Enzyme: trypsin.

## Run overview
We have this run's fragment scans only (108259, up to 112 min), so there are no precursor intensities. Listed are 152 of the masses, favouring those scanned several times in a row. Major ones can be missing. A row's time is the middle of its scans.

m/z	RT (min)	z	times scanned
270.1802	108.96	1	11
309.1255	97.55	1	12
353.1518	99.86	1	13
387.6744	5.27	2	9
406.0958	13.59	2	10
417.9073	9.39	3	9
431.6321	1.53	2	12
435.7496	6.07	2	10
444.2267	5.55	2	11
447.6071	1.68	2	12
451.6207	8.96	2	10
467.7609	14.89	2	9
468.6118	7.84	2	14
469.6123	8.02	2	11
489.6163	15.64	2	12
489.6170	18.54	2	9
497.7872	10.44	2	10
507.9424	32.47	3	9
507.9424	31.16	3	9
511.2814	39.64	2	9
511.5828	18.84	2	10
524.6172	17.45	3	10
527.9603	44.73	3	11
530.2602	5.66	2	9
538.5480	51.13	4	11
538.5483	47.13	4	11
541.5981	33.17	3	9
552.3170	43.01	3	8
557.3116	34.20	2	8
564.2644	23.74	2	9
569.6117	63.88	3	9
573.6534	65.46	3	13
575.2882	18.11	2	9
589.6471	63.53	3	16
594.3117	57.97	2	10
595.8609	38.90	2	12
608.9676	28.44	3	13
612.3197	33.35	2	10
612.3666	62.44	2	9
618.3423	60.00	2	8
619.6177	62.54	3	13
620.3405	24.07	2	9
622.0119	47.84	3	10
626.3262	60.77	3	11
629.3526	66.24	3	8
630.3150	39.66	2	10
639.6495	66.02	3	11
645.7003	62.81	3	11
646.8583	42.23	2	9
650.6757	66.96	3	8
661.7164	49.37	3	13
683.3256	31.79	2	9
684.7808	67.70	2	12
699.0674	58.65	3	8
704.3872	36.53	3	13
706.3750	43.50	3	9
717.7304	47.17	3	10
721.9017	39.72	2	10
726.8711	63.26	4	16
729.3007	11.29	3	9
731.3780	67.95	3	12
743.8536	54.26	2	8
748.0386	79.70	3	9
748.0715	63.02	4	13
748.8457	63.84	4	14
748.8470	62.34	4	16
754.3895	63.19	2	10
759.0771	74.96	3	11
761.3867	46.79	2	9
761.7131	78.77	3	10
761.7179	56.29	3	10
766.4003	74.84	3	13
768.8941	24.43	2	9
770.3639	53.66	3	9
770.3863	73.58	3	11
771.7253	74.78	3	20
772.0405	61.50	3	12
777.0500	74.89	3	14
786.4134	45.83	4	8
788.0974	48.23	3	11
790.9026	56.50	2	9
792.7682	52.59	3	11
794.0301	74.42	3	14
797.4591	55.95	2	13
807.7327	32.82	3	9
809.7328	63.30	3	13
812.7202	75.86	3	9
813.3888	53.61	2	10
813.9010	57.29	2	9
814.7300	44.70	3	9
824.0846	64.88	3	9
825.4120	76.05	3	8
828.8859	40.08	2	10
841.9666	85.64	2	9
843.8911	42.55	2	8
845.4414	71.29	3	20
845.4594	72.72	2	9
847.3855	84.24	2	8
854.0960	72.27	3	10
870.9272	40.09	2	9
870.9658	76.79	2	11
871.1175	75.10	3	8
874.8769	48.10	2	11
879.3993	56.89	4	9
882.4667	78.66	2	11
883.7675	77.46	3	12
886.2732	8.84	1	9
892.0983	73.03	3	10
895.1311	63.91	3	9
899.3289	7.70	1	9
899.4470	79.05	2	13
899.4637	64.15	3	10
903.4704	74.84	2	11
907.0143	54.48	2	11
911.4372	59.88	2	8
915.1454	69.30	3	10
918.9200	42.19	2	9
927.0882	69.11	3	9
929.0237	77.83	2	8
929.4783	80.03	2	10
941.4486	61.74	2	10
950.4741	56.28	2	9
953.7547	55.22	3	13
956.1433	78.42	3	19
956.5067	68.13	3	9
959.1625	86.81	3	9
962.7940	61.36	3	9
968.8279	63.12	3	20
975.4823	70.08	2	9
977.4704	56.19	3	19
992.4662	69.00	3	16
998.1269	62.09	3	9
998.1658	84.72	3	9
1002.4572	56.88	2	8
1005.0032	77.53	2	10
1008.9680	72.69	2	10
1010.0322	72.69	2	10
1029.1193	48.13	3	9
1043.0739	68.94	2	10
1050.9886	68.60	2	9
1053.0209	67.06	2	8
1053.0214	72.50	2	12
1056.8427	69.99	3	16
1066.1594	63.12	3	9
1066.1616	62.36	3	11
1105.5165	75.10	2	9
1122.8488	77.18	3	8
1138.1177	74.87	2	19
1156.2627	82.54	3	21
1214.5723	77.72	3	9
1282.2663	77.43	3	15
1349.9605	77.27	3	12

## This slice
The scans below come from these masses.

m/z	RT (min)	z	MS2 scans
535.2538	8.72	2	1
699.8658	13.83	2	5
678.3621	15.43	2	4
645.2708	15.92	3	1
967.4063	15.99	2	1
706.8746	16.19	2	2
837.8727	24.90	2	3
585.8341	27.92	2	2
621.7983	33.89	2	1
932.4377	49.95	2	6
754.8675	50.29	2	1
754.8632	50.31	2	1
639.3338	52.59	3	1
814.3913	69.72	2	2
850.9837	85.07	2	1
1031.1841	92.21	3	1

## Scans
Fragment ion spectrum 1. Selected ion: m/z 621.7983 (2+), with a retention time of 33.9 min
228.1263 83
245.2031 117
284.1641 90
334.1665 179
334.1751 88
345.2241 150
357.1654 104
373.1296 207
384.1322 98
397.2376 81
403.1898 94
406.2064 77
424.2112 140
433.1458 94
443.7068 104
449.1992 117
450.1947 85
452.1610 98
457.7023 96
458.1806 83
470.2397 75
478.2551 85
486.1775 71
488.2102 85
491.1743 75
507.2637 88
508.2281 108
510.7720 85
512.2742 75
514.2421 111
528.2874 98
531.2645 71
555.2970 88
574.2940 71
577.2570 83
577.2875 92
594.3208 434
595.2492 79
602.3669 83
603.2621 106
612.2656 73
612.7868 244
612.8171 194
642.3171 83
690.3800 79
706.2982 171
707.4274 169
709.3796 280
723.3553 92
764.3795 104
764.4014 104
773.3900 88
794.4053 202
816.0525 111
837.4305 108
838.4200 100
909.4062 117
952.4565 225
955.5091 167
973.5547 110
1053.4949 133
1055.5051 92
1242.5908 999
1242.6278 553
Interpretation: YGLDAEGIYNK [very high, 99%]
Fragment matches: 334.1751 is b3 | 406.2064 is y3-H2O | 424.2112 is y3 | 449.1992 is b4 | 531.2645 is y10-H2O²⁺ | 577.2875 is y5-NH3 | 594.3208 is y5 | 612.7868 is p-H2O²⁺ | 706.2982 is b7 | 723.3553 is y6 | 794.4053 is y7 | 909.4062 is y8 | 1242.5908 is p

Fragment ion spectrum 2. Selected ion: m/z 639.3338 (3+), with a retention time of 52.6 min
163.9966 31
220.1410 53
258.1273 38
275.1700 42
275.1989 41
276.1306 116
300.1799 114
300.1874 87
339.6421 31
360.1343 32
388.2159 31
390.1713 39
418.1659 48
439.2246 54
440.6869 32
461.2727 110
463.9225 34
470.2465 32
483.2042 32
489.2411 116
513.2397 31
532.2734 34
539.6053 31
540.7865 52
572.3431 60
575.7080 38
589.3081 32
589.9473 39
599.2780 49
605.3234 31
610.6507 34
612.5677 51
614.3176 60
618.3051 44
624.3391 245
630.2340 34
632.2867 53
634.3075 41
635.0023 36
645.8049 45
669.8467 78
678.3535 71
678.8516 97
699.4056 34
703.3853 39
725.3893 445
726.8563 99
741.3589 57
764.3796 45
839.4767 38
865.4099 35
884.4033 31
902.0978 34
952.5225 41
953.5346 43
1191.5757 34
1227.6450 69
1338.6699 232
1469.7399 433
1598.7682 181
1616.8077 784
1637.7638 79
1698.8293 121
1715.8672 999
Interpretation: SLVFNQFQNITYTGKR [very high, 99%]
Fragment matches: 276.1306 is internal-QF | 300.1874 is b3 | 390.1713 is internal-FNQ | 461.2727 is y4 | 489.2411 is internal-VFNQ | 532.2734 is y9-NH3²⁺ | 539.6053 is y13³⁺ | 540.7865 is y9²⁺ | 605.3234 is y10-H2O²⁺ | 614.3176 is y10²⁺ | 624.3391 is y5 | 669.8467 is y11-NH3²⁺ | 678.3535 is y11²⁺ | 678.8516 is y11²⁺ M+1 | 725.3893 is y6 | 726.8563 is y12-NH3²⁺ | 952.5225 is y8 | 1227.6450 is y10 | 1338.6699 is y11-NH3 | 1469.7399 is y12 | 1598.7682 is y13-H2O | 1616.8077 is y13 | 1698.8293 is y14-NH3 | 1715.8672 is y14

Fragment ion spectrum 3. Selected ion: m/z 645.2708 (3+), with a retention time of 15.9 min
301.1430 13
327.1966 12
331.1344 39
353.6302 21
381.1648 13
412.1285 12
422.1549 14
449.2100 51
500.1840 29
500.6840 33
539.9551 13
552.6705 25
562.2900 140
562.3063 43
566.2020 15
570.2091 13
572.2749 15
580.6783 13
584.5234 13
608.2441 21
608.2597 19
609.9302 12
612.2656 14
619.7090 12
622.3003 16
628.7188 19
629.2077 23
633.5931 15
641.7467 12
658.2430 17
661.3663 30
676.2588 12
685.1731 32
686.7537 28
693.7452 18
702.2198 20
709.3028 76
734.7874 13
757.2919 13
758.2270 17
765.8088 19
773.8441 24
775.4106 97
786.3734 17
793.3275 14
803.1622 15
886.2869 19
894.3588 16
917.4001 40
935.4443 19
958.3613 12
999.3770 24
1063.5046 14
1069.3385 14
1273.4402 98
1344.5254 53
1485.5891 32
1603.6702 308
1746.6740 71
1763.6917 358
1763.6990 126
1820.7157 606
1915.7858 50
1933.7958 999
Interpretation: IGC(cam)GEGHC(cam)GAC(cam)NVIMNGK [very high, 99%]
Fragment matches: 301.1430 is y3-NH3 | 449.2100 is y4 | 500.1840 is b10²⁺ | 500.6840 is b10²⁺ M+1 | 562.3063 is y5 | 612.2656 is y11²⁺ | 628.7188 is b12-NH3²⁺ | 661.3663 is y6 | 686.7537 is b13²⁺ | 709.3028 is y13²⁺ | 734.7874 is b14-NH3²⁺ | 773.8441 is y14²⁺ | 775.4106 is y7 | 793.3275 is y15-H2O²⁺ | 894.3588 is b17²⁺ | 935.4443 is y8 | 999.3770 is b10 | 1063.5046 is y10 | 1273.4402 is b12 | 1485.5891 is b14 | 1603.6702 is y15 | 1746.6740 is y16-NH3 | 1763.6990 is y16 | 1820.7157 is y17 | 1933.7958 is p

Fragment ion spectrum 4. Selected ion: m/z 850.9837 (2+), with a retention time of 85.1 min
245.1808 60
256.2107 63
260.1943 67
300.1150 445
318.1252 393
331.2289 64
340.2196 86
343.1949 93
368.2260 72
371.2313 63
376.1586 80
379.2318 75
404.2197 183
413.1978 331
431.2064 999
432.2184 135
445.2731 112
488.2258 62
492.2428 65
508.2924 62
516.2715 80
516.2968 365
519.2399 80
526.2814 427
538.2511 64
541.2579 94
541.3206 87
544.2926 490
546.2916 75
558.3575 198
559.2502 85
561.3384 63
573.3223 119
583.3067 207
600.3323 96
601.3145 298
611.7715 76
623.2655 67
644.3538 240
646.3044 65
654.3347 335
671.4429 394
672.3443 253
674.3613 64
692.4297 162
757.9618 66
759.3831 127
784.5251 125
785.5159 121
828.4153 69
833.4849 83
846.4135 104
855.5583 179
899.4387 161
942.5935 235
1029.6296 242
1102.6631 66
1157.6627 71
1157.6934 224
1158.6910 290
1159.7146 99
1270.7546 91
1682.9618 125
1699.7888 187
Interpretation: TSELLGASSALLLNALK [very high, 99%]
Fragment matches: 260.1943 is y2 | 300.1150 is b3-H2O | 318.1252 is b3 | 331.2289 is y3 | 413.1978 is b4-H2O | 431.2064 is b4 | 445.2731 is y4 | 516.2968 is a5 | 526.2814 is b5-H2O | 541.3206 is y5-NH3 | 544.2926 is b5 | 558.3575 is y5 | 573.3223 is a6 | 583.3067 is b6-H2O | 601.3145 is b6 | 644.3538 is a7 | 654.3347 is b7-H2O | 671.4429 is y6 | 672.3443 is b7 | 692.4297 is y14²⁺ | 759.3831 is b8 | 784.5251 is y7 | 828.4153 is b9-H2O | 846.4135 is b9 | 855.5583 is y8 | 899.4387 is b10-H2O | 942.5935 is y9 | 1029.6296 is y10 | 1157.6934 is y12 | 1158.6910 is y12 M+1 | 1270.7546 is y13

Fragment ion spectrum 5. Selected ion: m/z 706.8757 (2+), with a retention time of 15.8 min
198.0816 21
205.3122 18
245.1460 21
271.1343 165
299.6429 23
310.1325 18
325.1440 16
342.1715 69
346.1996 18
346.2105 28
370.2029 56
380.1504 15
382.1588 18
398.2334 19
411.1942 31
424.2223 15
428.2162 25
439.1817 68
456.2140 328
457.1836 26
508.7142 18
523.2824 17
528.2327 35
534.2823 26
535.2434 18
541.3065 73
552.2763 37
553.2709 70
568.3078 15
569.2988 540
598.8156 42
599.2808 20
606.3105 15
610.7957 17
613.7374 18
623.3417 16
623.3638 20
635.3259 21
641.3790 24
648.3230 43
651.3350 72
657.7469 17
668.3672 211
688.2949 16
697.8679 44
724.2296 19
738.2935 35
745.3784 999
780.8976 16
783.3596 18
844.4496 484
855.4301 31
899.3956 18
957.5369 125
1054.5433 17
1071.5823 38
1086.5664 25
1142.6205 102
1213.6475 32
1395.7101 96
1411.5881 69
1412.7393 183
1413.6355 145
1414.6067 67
Interpretation: (cam)-AAAANIVPNSTGAAK [moderate, 70%]
Fragment matches: 271.1343 is b3 | 342.1715 is b4 | 346.2105 is y4 | 370.2029 is internal-AANI | 439.1817 is b5-NH3 | 456.2140 is b5 | 534.2823 is y6 | 541.3065 is a6 | 552.2763 is b6-NH3 | 569.2988 is b6 | 598.8156 is y13-NH3²⁺ | 648.3230 is y7 | 651.3350 is b7-NH3 | 668.3672 is b7 | 697.8679 is p-H2O²⁺ | 745.3784 is y8 | 844.4496 is y9 | 957.5369 is y10 | 1054.5433 is y11-NH3 | 1071.5823 is y11 | 1142.6205 is y12 | 1213.6475 is y13 | 1412.7393 is p

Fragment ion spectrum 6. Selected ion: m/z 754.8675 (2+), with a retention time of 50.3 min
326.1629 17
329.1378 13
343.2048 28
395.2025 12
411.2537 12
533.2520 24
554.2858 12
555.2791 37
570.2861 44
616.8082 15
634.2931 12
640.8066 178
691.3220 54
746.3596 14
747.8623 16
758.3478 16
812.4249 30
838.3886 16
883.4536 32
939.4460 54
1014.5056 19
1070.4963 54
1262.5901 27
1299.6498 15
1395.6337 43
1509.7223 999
Interpretation: IDPIMTFGTEEQK [very high, 99%]
Fragment matches: 326.1629 is b3 | 533.2520 is y4 | 570.2861 is b5 | 634.2931 is y5 | 640.8066 is y11²⁺ | 691.3220 is y6 | 746.3596 is p-NH3²⁺ | 838.3886 is y7 | 939.4460 is y8 | 1262.5901 is y11-H2O | 1395.6337 is y12

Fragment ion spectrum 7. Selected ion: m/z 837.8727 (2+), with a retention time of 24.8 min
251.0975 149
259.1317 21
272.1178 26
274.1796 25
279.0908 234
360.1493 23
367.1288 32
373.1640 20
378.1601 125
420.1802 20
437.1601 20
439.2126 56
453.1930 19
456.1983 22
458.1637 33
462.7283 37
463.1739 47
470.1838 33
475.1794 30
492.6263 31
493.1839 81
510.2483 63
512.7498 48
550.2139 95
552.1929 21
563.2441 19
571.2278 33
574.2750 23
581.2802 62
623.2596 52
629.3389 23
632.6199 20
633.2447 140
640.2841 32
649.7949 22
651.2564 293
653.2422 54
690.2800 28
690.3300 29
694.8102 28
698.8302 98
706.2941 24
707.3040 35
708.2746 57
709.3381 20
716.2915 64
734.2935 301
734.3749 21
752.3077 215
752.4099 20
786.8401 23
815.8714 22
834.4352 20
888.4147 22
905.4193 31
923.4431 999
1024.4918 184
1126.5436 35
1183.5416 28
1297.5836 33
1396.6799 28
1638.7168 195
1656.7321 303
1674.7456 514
Interpretation: DYVDGTTPSGTAAYEK [very high, 99%]
Fragment matches: 259.1317 is y2-NH3 | 360.1493 is b3-H2O | 378.1601 is b3 | 439.2126 is y3 | 475.1794 is b4-H2O | 493.1839 is b4 | 510.2483 is y4 | 512.7498 is y10²⁺ | 550.2139 is b5 | 633.2447 is b6-H2O | 640.2841 is y13-H2O²⁺ | 651.2564 is b6 | 690.3300 is y14-NH3²⁺ | 698.8302 is y14²⁺ | 734.2935 is b7-H2O | 752.3077 is b7 | 905.4193 is y9-H2O | 923.4431 is y9 | 1024.4918 is y10 | 1297.5836 is y13 | 1396.6799 is y14 | 1674.7456 is p

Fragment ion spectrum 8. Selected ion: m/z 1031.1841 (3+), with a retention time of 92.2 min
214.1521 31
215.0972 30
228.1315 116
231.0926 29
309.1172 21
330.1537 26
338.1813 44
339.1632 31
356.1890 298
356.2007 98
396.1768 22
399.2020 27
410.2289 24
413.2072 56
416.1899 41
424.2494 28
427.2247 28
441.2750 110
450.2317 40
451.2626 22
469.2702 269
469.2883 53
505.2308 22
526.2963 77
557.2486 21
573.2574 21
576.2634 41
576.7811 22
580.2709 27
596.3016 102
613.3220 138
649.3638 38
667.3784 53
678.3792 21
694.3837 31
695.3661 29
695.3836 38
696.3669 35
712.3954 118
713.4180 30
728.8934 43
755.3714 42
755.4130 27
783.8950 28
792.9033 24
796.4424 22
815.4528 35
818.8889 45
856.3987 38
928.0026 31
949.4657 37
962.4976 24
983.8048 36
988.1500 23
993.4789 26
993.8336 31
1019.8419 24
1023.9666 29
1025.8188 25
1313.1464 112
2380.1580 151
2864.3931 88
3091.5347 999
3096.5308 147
Interpretation: LNQIGSVTETLDAIELATANGYTSMVSHR [high, 90%]
Fragment matches: 228.1315 is b2 | 338.1813 is b3-H2O | 339.1632 is b3-NH3 | 356.1890 is b3 | 399.2020 is y3 | 451.2626 is b4-H2O | 469.2702 is b4 | 526.2963 is b5 | 576.2634 is y10²⁺ | 596.3016 is b6-NH3 | 613.3220 is b6 | 694.3837 is b7-H2O | 695.3661 is b7-NH3 | 712.3954 is b7 | 818.8889 is y15²⁺ | 993.4789 is y28³⁺ | 2380.1580 is y22 | 2864.3931 is y27 | 3091.5347 is p

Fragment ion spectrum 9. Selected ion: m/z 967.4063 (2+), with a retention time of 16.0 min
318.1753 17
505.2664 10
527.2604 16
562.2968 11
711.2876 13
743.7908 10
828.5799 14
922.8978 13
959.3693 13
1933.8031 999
Interpretation: IGC(cam)GEGHC(cam)GAC(cam)NVIMNGK [low, 60%]
Fragment matches: 318.1753 is y3 | 562.2968 is y5 | 711.2876 is b7 | 1933.8031 is p

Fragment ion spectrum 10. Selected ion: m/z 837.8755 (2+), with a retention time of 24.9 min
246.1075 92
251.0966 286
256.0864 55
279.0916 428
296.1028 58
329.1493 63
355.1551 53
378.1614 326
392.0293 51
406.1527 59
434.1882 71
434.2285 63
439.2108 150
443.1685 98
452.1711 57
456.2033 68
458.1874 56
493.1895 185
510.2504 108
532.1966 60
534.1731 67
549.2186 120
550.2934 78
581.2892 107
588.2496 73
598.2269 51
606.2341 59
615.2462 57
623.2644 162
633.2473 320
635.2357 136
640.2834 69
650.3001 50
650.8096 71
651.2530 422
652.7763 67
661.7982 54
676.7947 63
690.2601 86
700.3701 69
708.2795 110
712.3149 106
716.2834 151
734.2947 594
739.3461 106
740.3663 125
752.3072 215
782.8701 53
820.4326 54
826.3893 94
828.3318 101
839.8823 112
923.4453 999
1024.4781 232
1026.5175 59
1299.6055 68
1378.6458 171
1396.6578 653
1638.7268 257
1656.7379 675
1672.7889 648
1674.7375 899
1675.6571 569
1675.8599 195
Same precursor as scan 7 and at about the same time. Shared peaks include that scan's b4, b6, b7, y3, y4, y9, y10 and y14.
Interpretation: DYVDGTTPSGTAAYEK [very high, 99%]
Fragment matches: 246.1075 is internal-SGT | 251.0966 is a2 | 279.0916 is b2 | 378.1614 is b3 | 439.2108 is y3 | 493.1895 is b4 | 510.2504 is y4 | 532.1966 is b5-H2O | 581.2892 is y5 | 623.2644 is a6 | 633.2473 is b6-H2O | 640.2834 is y13-H2O²⁺ | 651.2530 is b6 | 734.2947 is b7-H2O | 739.3461 is y7 | 752.3072 is b7 | 826.3893 is y8 | 923.4453 is y9 | 1024.4781 is y10 | 1378.6458 is y14-H2O | 1396.6578 is y14 | 1674.7375 is p

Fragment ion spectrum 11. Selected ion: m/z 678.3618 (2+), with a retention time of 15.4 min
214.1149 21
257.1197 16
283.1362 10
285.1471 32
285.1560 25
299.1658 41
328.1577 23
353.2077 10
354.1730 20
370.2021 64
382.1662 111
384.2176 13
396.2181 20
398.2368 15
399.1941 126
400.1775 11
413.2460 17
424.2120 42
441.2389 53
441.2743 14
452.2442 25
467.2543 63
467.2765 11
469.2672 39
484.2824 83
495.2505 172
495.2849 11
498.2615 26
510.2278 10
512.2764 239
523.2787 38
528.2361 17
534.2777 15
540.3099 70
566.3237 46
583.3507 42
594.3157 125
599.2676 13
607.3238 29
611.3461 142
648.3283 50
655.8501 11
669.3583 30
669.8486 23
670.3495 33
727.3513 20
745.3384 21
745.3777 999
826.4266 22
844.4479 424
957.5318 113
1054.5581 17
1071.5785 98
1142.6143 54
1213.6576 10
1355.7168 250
Interpretation: AAAANIVPNSTGAAK [very high, 99%]
Fragment matches: 214.1149 is b3 | 285.1560 is b4 | 328.1577 is internal-AAAN | 382.1662 is b5-NH3 | 398.2368 is internal-ANIV | 399.1941 is b5 | 400.1775 is internal-PNST | 484.2824 is a6 | 495.2505 is b6-NH3 | 512.2764 is b6 | 528.2361 is internal-PNSTGA | 534.2777 is y6 | 583.3507 is a7 | 594.3157 is b7-NH3 | 607.3238 is y13²⁺ | 611.3461 is b7 | 648.3283 is y7 | 669.3583 is p-H2O²⁺ | 669.8486 is p-NH3²⁺ | 670.3495 is p-NH3²⁺ M+1 | 745.3777 is y8 | 826.4266 is y9-H2O | 844.4479 is y9 | 957.5318 is y10 | 1054.5581 is y11-NH3 | 1071.5785 is y11 | 1142.6143 is y12 | 1213.6576 is y13 | 1355.7168 is p

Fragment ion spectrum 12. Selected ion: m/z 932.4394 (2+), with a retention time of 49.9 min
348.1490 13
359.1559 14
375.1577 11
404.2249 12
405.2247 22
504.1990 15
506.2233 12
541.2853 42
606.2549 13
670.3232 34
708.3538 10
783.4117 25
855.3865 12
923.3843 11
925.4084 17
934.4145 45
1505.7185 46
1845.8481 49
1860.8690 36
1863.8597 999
Interpretation: AGTEYTSEELIEHWAK [high, 90%]
Fragment matches: 359.1559 is b4 | 404.2249 is y3 | 504.1990 is b5-H2O | 541.2853 is y4 | 670.3232 is y5 | 783.4117 is y6 | 1505.7185 is y12 | 1863.8597 is p

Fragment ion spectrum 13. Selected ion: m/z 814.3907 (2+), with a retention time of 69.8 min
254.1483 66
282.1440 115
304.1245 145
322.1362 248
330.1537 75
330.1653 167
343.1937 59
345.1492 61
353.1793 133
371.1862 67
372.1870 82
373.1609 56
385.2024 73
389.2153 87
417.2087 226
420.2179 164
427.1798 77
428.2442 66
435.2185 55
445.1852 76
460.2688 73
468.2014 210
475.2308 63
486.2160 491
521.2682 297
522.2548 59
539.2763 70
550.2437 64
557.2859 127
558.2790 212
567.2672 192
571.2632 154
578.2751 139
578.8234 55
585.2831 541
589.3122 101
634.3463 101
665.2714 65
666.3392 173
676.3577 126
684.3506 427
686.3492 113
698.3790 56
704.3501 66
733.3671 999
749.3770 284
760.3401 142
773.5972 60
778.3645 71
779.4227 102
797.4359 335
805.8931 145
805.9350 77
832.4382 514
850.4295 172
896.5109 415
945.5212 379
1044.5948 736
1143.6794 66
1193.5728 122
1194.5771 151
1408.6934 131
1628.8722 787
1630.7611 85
Interpretation: GYTIDDLTDITWSK [low, 50%]; GYTLDDLTDITWSK [low, 50%]
The sequence fits with Ile and with Leu.
Fragment matches for the leading candidate: 304.1245 is b3-H2O | 322.1362 is b3 | 330.1653 is internal-TID | 417.2087 is b4-H2O | 420.2179 is y3 | 435.2185 is b4 | 521.2682 is y4 | 522.2548 is a5 | 550.2437 is b5 | 634.3463 is y5 | 665.2714 is b6 | 704.3501 is y12²⁺ | 749.3770 is y6 | 760.3401 is b7-H2O | 778.3645 is b7 | 805.8931 is p-NH3²⁺ | 850.4295 is y7 | 1193.5728 is y10 | 1194.5771 is y10 M+1

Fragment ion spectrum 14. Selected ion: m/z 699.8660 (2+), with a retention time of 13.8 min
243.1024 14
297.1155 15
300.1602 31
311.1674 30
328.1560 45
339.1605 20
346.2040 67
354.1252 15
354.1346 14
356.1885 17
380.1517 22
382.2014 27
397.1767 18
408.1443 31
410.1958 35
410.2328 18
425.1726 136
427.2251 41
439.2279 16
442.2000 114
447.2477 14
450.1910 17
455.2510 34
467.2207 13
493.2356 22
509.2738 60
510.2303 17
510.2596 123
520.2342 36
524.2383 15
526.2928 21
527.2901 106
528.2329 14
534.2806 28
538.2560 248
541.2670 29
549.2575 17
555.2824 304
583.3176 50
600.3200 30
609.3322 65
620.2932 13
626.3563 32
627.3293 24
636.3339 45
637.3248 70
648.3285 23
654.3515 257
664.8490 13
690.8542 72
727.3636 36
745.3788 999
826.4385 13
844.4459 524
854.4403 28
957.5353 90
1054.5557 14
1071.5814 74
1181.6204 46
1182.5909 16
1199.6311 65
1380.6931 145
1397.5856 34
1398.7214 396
Interpretation: (carb)-AAAANIVPNSTGAAK [very low, 35%]
Fragment matches: 311.1674 is internal-VPN | 328.1560 is b4 | 346.2040 is y4 | 425.1726 is b5-NH3 | 442.2000 is b5 | 447.2477 is y5 | 527.2901 is y11-H2O²⁺ | 528.2329 is internal-PNSTGA | 534.2806 is y6 | 538.2560 is b6-NH3 | 555.2824 is b6 | 626.3563 is a7 | 636.3339 is b7-H2O | 637.3248 is b7-NH3 | 648.3285 is y7 | 654.3515 is b7 | 690.8542 is p-H2O²⁺ | 727.3636 is y8-H2O | 745.3788 is y8 | 826.4385 is y9-H2O | 844.4459 is y9 | 957.5353 is y10 | 1054.5557 is y11-NH3 | 1071.5814 is y11 | 1398.7214 is p

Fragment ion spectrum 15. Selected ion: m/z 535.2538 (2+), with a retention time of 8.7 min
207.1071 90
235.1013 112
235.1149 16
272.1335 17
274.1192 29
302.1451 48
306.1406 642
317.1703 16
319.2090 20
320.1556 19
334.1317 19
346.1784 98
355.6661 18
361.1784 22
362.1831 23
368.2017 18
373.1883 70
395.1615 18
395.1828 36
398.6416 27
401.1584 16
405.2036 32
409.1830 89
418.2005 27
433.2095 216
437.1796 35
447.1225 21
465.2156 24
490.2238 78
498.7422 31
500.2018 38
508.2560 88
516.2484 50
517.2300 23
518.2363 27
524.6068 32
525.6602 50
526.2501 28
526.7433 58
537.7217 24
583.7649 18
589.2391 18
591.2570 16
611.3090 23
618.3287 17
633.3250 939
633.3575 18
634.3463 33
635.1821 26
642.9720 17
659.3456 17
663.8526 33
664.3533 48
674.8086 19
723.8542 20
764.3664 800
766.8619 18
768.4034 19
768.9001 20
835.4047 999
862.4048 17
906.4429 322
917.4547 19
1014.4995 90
Interpretation: YAAMVTSGNR [very high, 99%]
Fragment matches: 207.1071 is a2 | 235.1013 is b2 | 272.1335 is y2-NH3 | 274.1192 is internal-AAM | 306.1406 is b3 | 317.1703 is y6²⁺ | 346.1784 is y3 | 373.1883 is internal-AAMV | 409.1830 is a4 | 418.2005 is y8²⁺ | 433.2095 is y4 | 437.1796 is b4 | 516.2484 is y5-H2O | 517.2300 is y5-NH3 | 518.2363 is b5-H2O | 526.2501 is p-H2O²⁺ | 526.7433 is p-NH3²⁺ | 633.3250 is y6 | 764.3664 is y7 | 835.4047 is y8 | 906.4429 is y9

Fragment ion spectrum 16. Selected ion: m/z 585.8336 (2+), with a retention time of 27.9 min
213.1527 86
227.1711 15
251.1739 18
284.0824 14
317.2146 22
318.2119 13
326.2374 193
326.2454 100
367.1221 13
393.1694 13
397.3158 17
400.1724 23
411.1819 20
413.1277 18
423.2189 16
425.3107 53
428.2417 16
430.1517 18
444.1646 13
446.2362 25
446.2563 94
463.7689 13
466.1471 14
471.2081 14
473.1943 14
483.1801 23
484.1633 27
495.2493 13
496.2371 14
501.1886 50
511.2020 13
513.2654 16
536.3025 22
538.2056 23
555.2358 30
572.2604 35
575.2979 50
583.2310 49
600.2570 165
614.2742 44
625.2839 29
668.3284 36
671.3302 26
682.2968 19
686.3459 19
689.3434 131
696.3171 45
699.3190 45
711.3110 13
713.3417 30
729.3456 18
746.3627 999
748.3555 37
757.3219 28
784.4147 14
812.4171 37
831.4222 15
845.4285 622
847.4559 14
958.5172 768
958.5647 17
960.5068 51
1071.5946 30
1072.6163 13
Interpretation: VILVGNEEAVK [very high, 99%]
Fragment matches: 317.2146 is y3 | 326.2454 is b3 | 397.3158 is a4 | 423.2189 is y8²⁺ | 425.3107 is b4 | 428.2417 is y4-H2O | 430.1517 is internal-GNEE | 446.2563 is y4 | 536.3025 is y10²⁺ | 575.2979 is y5 | 671.3302 is y6-H2O | 689.3434 is y6 | 729.3456 is y7-NH3 | 746.3627 is y7 | 845.4285 is y8 | 958.5172 is y9 | 1071.5946 is y10

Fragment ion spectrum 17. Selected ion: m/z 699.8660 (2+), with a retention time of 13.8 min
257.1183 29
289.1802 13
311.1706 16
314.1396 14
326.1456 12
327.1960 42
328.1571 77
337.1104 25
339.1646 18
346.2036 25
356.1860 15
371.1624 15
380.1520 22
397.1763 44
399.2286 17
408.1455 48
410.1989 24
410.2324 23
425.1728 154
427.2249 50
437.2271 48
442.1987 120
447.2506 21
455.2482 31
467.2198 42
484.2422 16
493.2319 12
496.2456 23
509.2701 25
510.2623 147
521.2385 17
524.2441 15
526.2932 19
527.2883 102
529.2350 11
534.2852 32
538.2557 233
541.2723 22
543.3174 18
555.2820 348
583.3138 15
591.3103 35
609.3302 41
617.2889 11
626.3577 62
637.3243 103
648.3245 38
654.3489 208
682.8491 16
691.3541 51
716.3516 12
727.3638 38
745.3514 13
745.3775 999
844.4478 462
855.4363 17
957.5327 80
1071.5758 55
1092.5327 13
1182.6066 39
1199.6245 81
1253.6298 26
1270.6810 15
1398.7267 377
Compared with scan 11, the neutral mass is about 43.01 Da heavier. Recurring here: that scan's y6, y7, y8, y9, y10 and y11. Moved by the same mass: that scan's b3 to 257.1183, b4 to 328.1571, b5 to 442.1987, b6 to 555.2820, b7 to 654.3489.
Interpretation: (carb)-AAAANIVPNSTGAAK [low, 60%]
Fragment matches: 257.1183 is b3 | 289.1802 is y3 | 311.1706 is internal-VPN | 328.1571 is b4 | 346.2036 is y4 | 425.1728 is b5-NH3 | 442.1987 is b5 | 447.2506 is y5 | 527.2883 is y11-H2O²⁺ | 534.2852 is y6 | 538.2557 is b6-NH3 | 555.2820 is b6 | 626.3577 is a7 | 637.3243 is b7-NH3 | 648.3245 is y7 | 654.3489 is b7 | 691.3541 is p-NH3²⁺ | 727.3638 is y8-H2O | 745.3775 is y8 | 844.4478 is y9 | 957.5327 is y10 | 1071.5758 is y11 | 1092.5327 is b12-H2O | 1398.7267 is p

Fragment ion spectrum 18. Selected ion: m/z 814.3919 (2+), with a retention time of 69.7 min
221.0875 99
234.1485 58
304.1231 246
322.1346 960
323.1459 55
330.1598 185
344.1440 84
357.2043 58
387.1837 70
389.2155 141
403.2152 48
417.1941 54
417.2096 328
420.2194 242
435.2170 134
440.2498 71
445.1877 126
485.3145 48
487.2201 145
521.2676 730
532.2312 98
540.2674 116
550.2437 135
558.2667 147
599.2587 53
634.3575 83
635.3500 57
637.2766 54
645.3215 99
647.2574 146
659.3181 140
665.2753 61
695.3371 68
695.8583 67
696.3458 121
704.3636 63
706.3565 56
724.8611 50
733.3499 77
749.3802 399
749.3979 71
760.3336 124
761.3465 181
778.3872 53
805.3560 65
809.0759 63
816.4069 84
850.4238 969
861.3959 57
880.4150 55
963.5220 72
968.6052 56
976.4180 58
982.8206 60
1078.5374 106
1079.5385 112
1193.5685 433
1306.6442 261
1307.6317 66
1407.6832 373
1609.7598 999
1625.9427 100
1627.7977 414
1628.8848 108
Interpretation: GYTIDDLTDITWSK [low, 50%]; GYTLDDLTDITWSK [low, 50%]
The sequence fits with Ile and with Leu.
Fragment matches for the leading candidate: 221.0875 is b2 | 234.1485 is y2 | 304.1231 is b3-H2O | 322.1346 is b3 | 344.1440 is internal-IDD | 417.2096 is b4-H2O | 420.2194 is y3 | 435.2170 is b4 | 445.1877 is internal-TIDD | 521.2676 is y4 | 532.2312 is b5-H2O | 550.2437 is b5 | 634.3575 is y5 | 637.2766 is a6 | 645.3215 is y11-NH3²⁺ | 647.2574 is b6-H2O | 665.2753 is b6 | 695.3371 is y12-H2O²⁺ | 704.3636 is y12²⁺ | 749.3802 is y6 | 760.3336 is b7-H2O | 850.4238 is y7 | 861.3959 is b8-H2O | 963.5220 is y8 | 976.4180 is b9-H2O | 1078.5374 is y9 | 1079.5385 is y9 M+1 | 1193.5685 is y10 | 1306.6442 is y11 | 1407.6832 is y12

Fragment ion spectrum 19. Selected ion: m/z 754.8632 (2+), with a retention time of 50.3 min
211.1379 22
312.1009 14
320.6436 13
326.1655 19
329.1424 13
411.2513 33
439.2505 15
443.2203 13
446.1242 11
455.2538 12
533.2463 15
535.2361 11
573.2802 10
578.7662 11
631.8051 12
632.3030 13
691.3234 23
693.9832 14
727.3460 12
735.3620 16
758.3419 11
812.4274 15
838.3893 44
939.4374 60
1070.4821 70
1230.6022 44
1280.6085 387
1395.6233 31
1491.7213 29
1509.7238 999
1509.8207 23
Same precursor as scan 6 and at about the same time. Shared peaks include that scan's b3, y4, y6, y7, y8 and y12.
Interpretation: IDPIMTFGTEEQK [very high, 99%]
Fragment matches: 326.1655 is b3 | 439.2505 is b4 | 533.2463 is y4 | 631.8051 is y11-H2O²⁺ | 632.3030 is y11-NH3²⁺ | 691.3234 is y6 | 838.3893 is y7 | 939.4374 is y8 | 1070.4821 is y9 | 1280.6085 is y11 | 1395.6233 is y12

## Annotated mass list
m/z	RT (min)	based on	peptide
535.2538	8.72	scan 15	YAAMVTSGNR
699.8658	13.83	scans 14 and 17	(carb)-AAAANIVPNSTGAAK (uncertain)
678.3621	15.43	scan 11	AAAANIVPNSTGAAK
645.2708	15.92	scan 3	IGC(cam)GEGHC(cam)GAC(cam)NVIMNGK
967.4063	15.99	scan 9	IGC(cam)GEGHC(cam)GAC(cam)NVIMNGK (uncertain)
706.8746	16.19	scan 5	(cam)-AAAANIVPNSTGAAK (uncertain)
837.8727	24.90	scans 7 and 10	DYVDGTTPSGTAAYEK
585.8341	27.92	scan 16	VILVGNEEAVK
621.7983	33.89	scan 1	YGLDAEGIYNK
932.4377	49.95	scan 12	AGTEYTSEELIEHWAK
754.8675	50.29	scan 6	IDPIMTFGTEEQK
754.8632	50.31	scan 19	IDPIMTFGTEEQK
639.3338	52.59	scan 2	SLVFNQFQNITYTGKR
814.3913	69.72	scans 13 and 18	GYTIDDLTDITWSK (I or L uncertain)
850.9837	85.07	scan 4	TSELLGASSALLLNALK
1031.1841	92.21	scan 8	LNQIGSVTETLDAIELATANGYTSMVSHR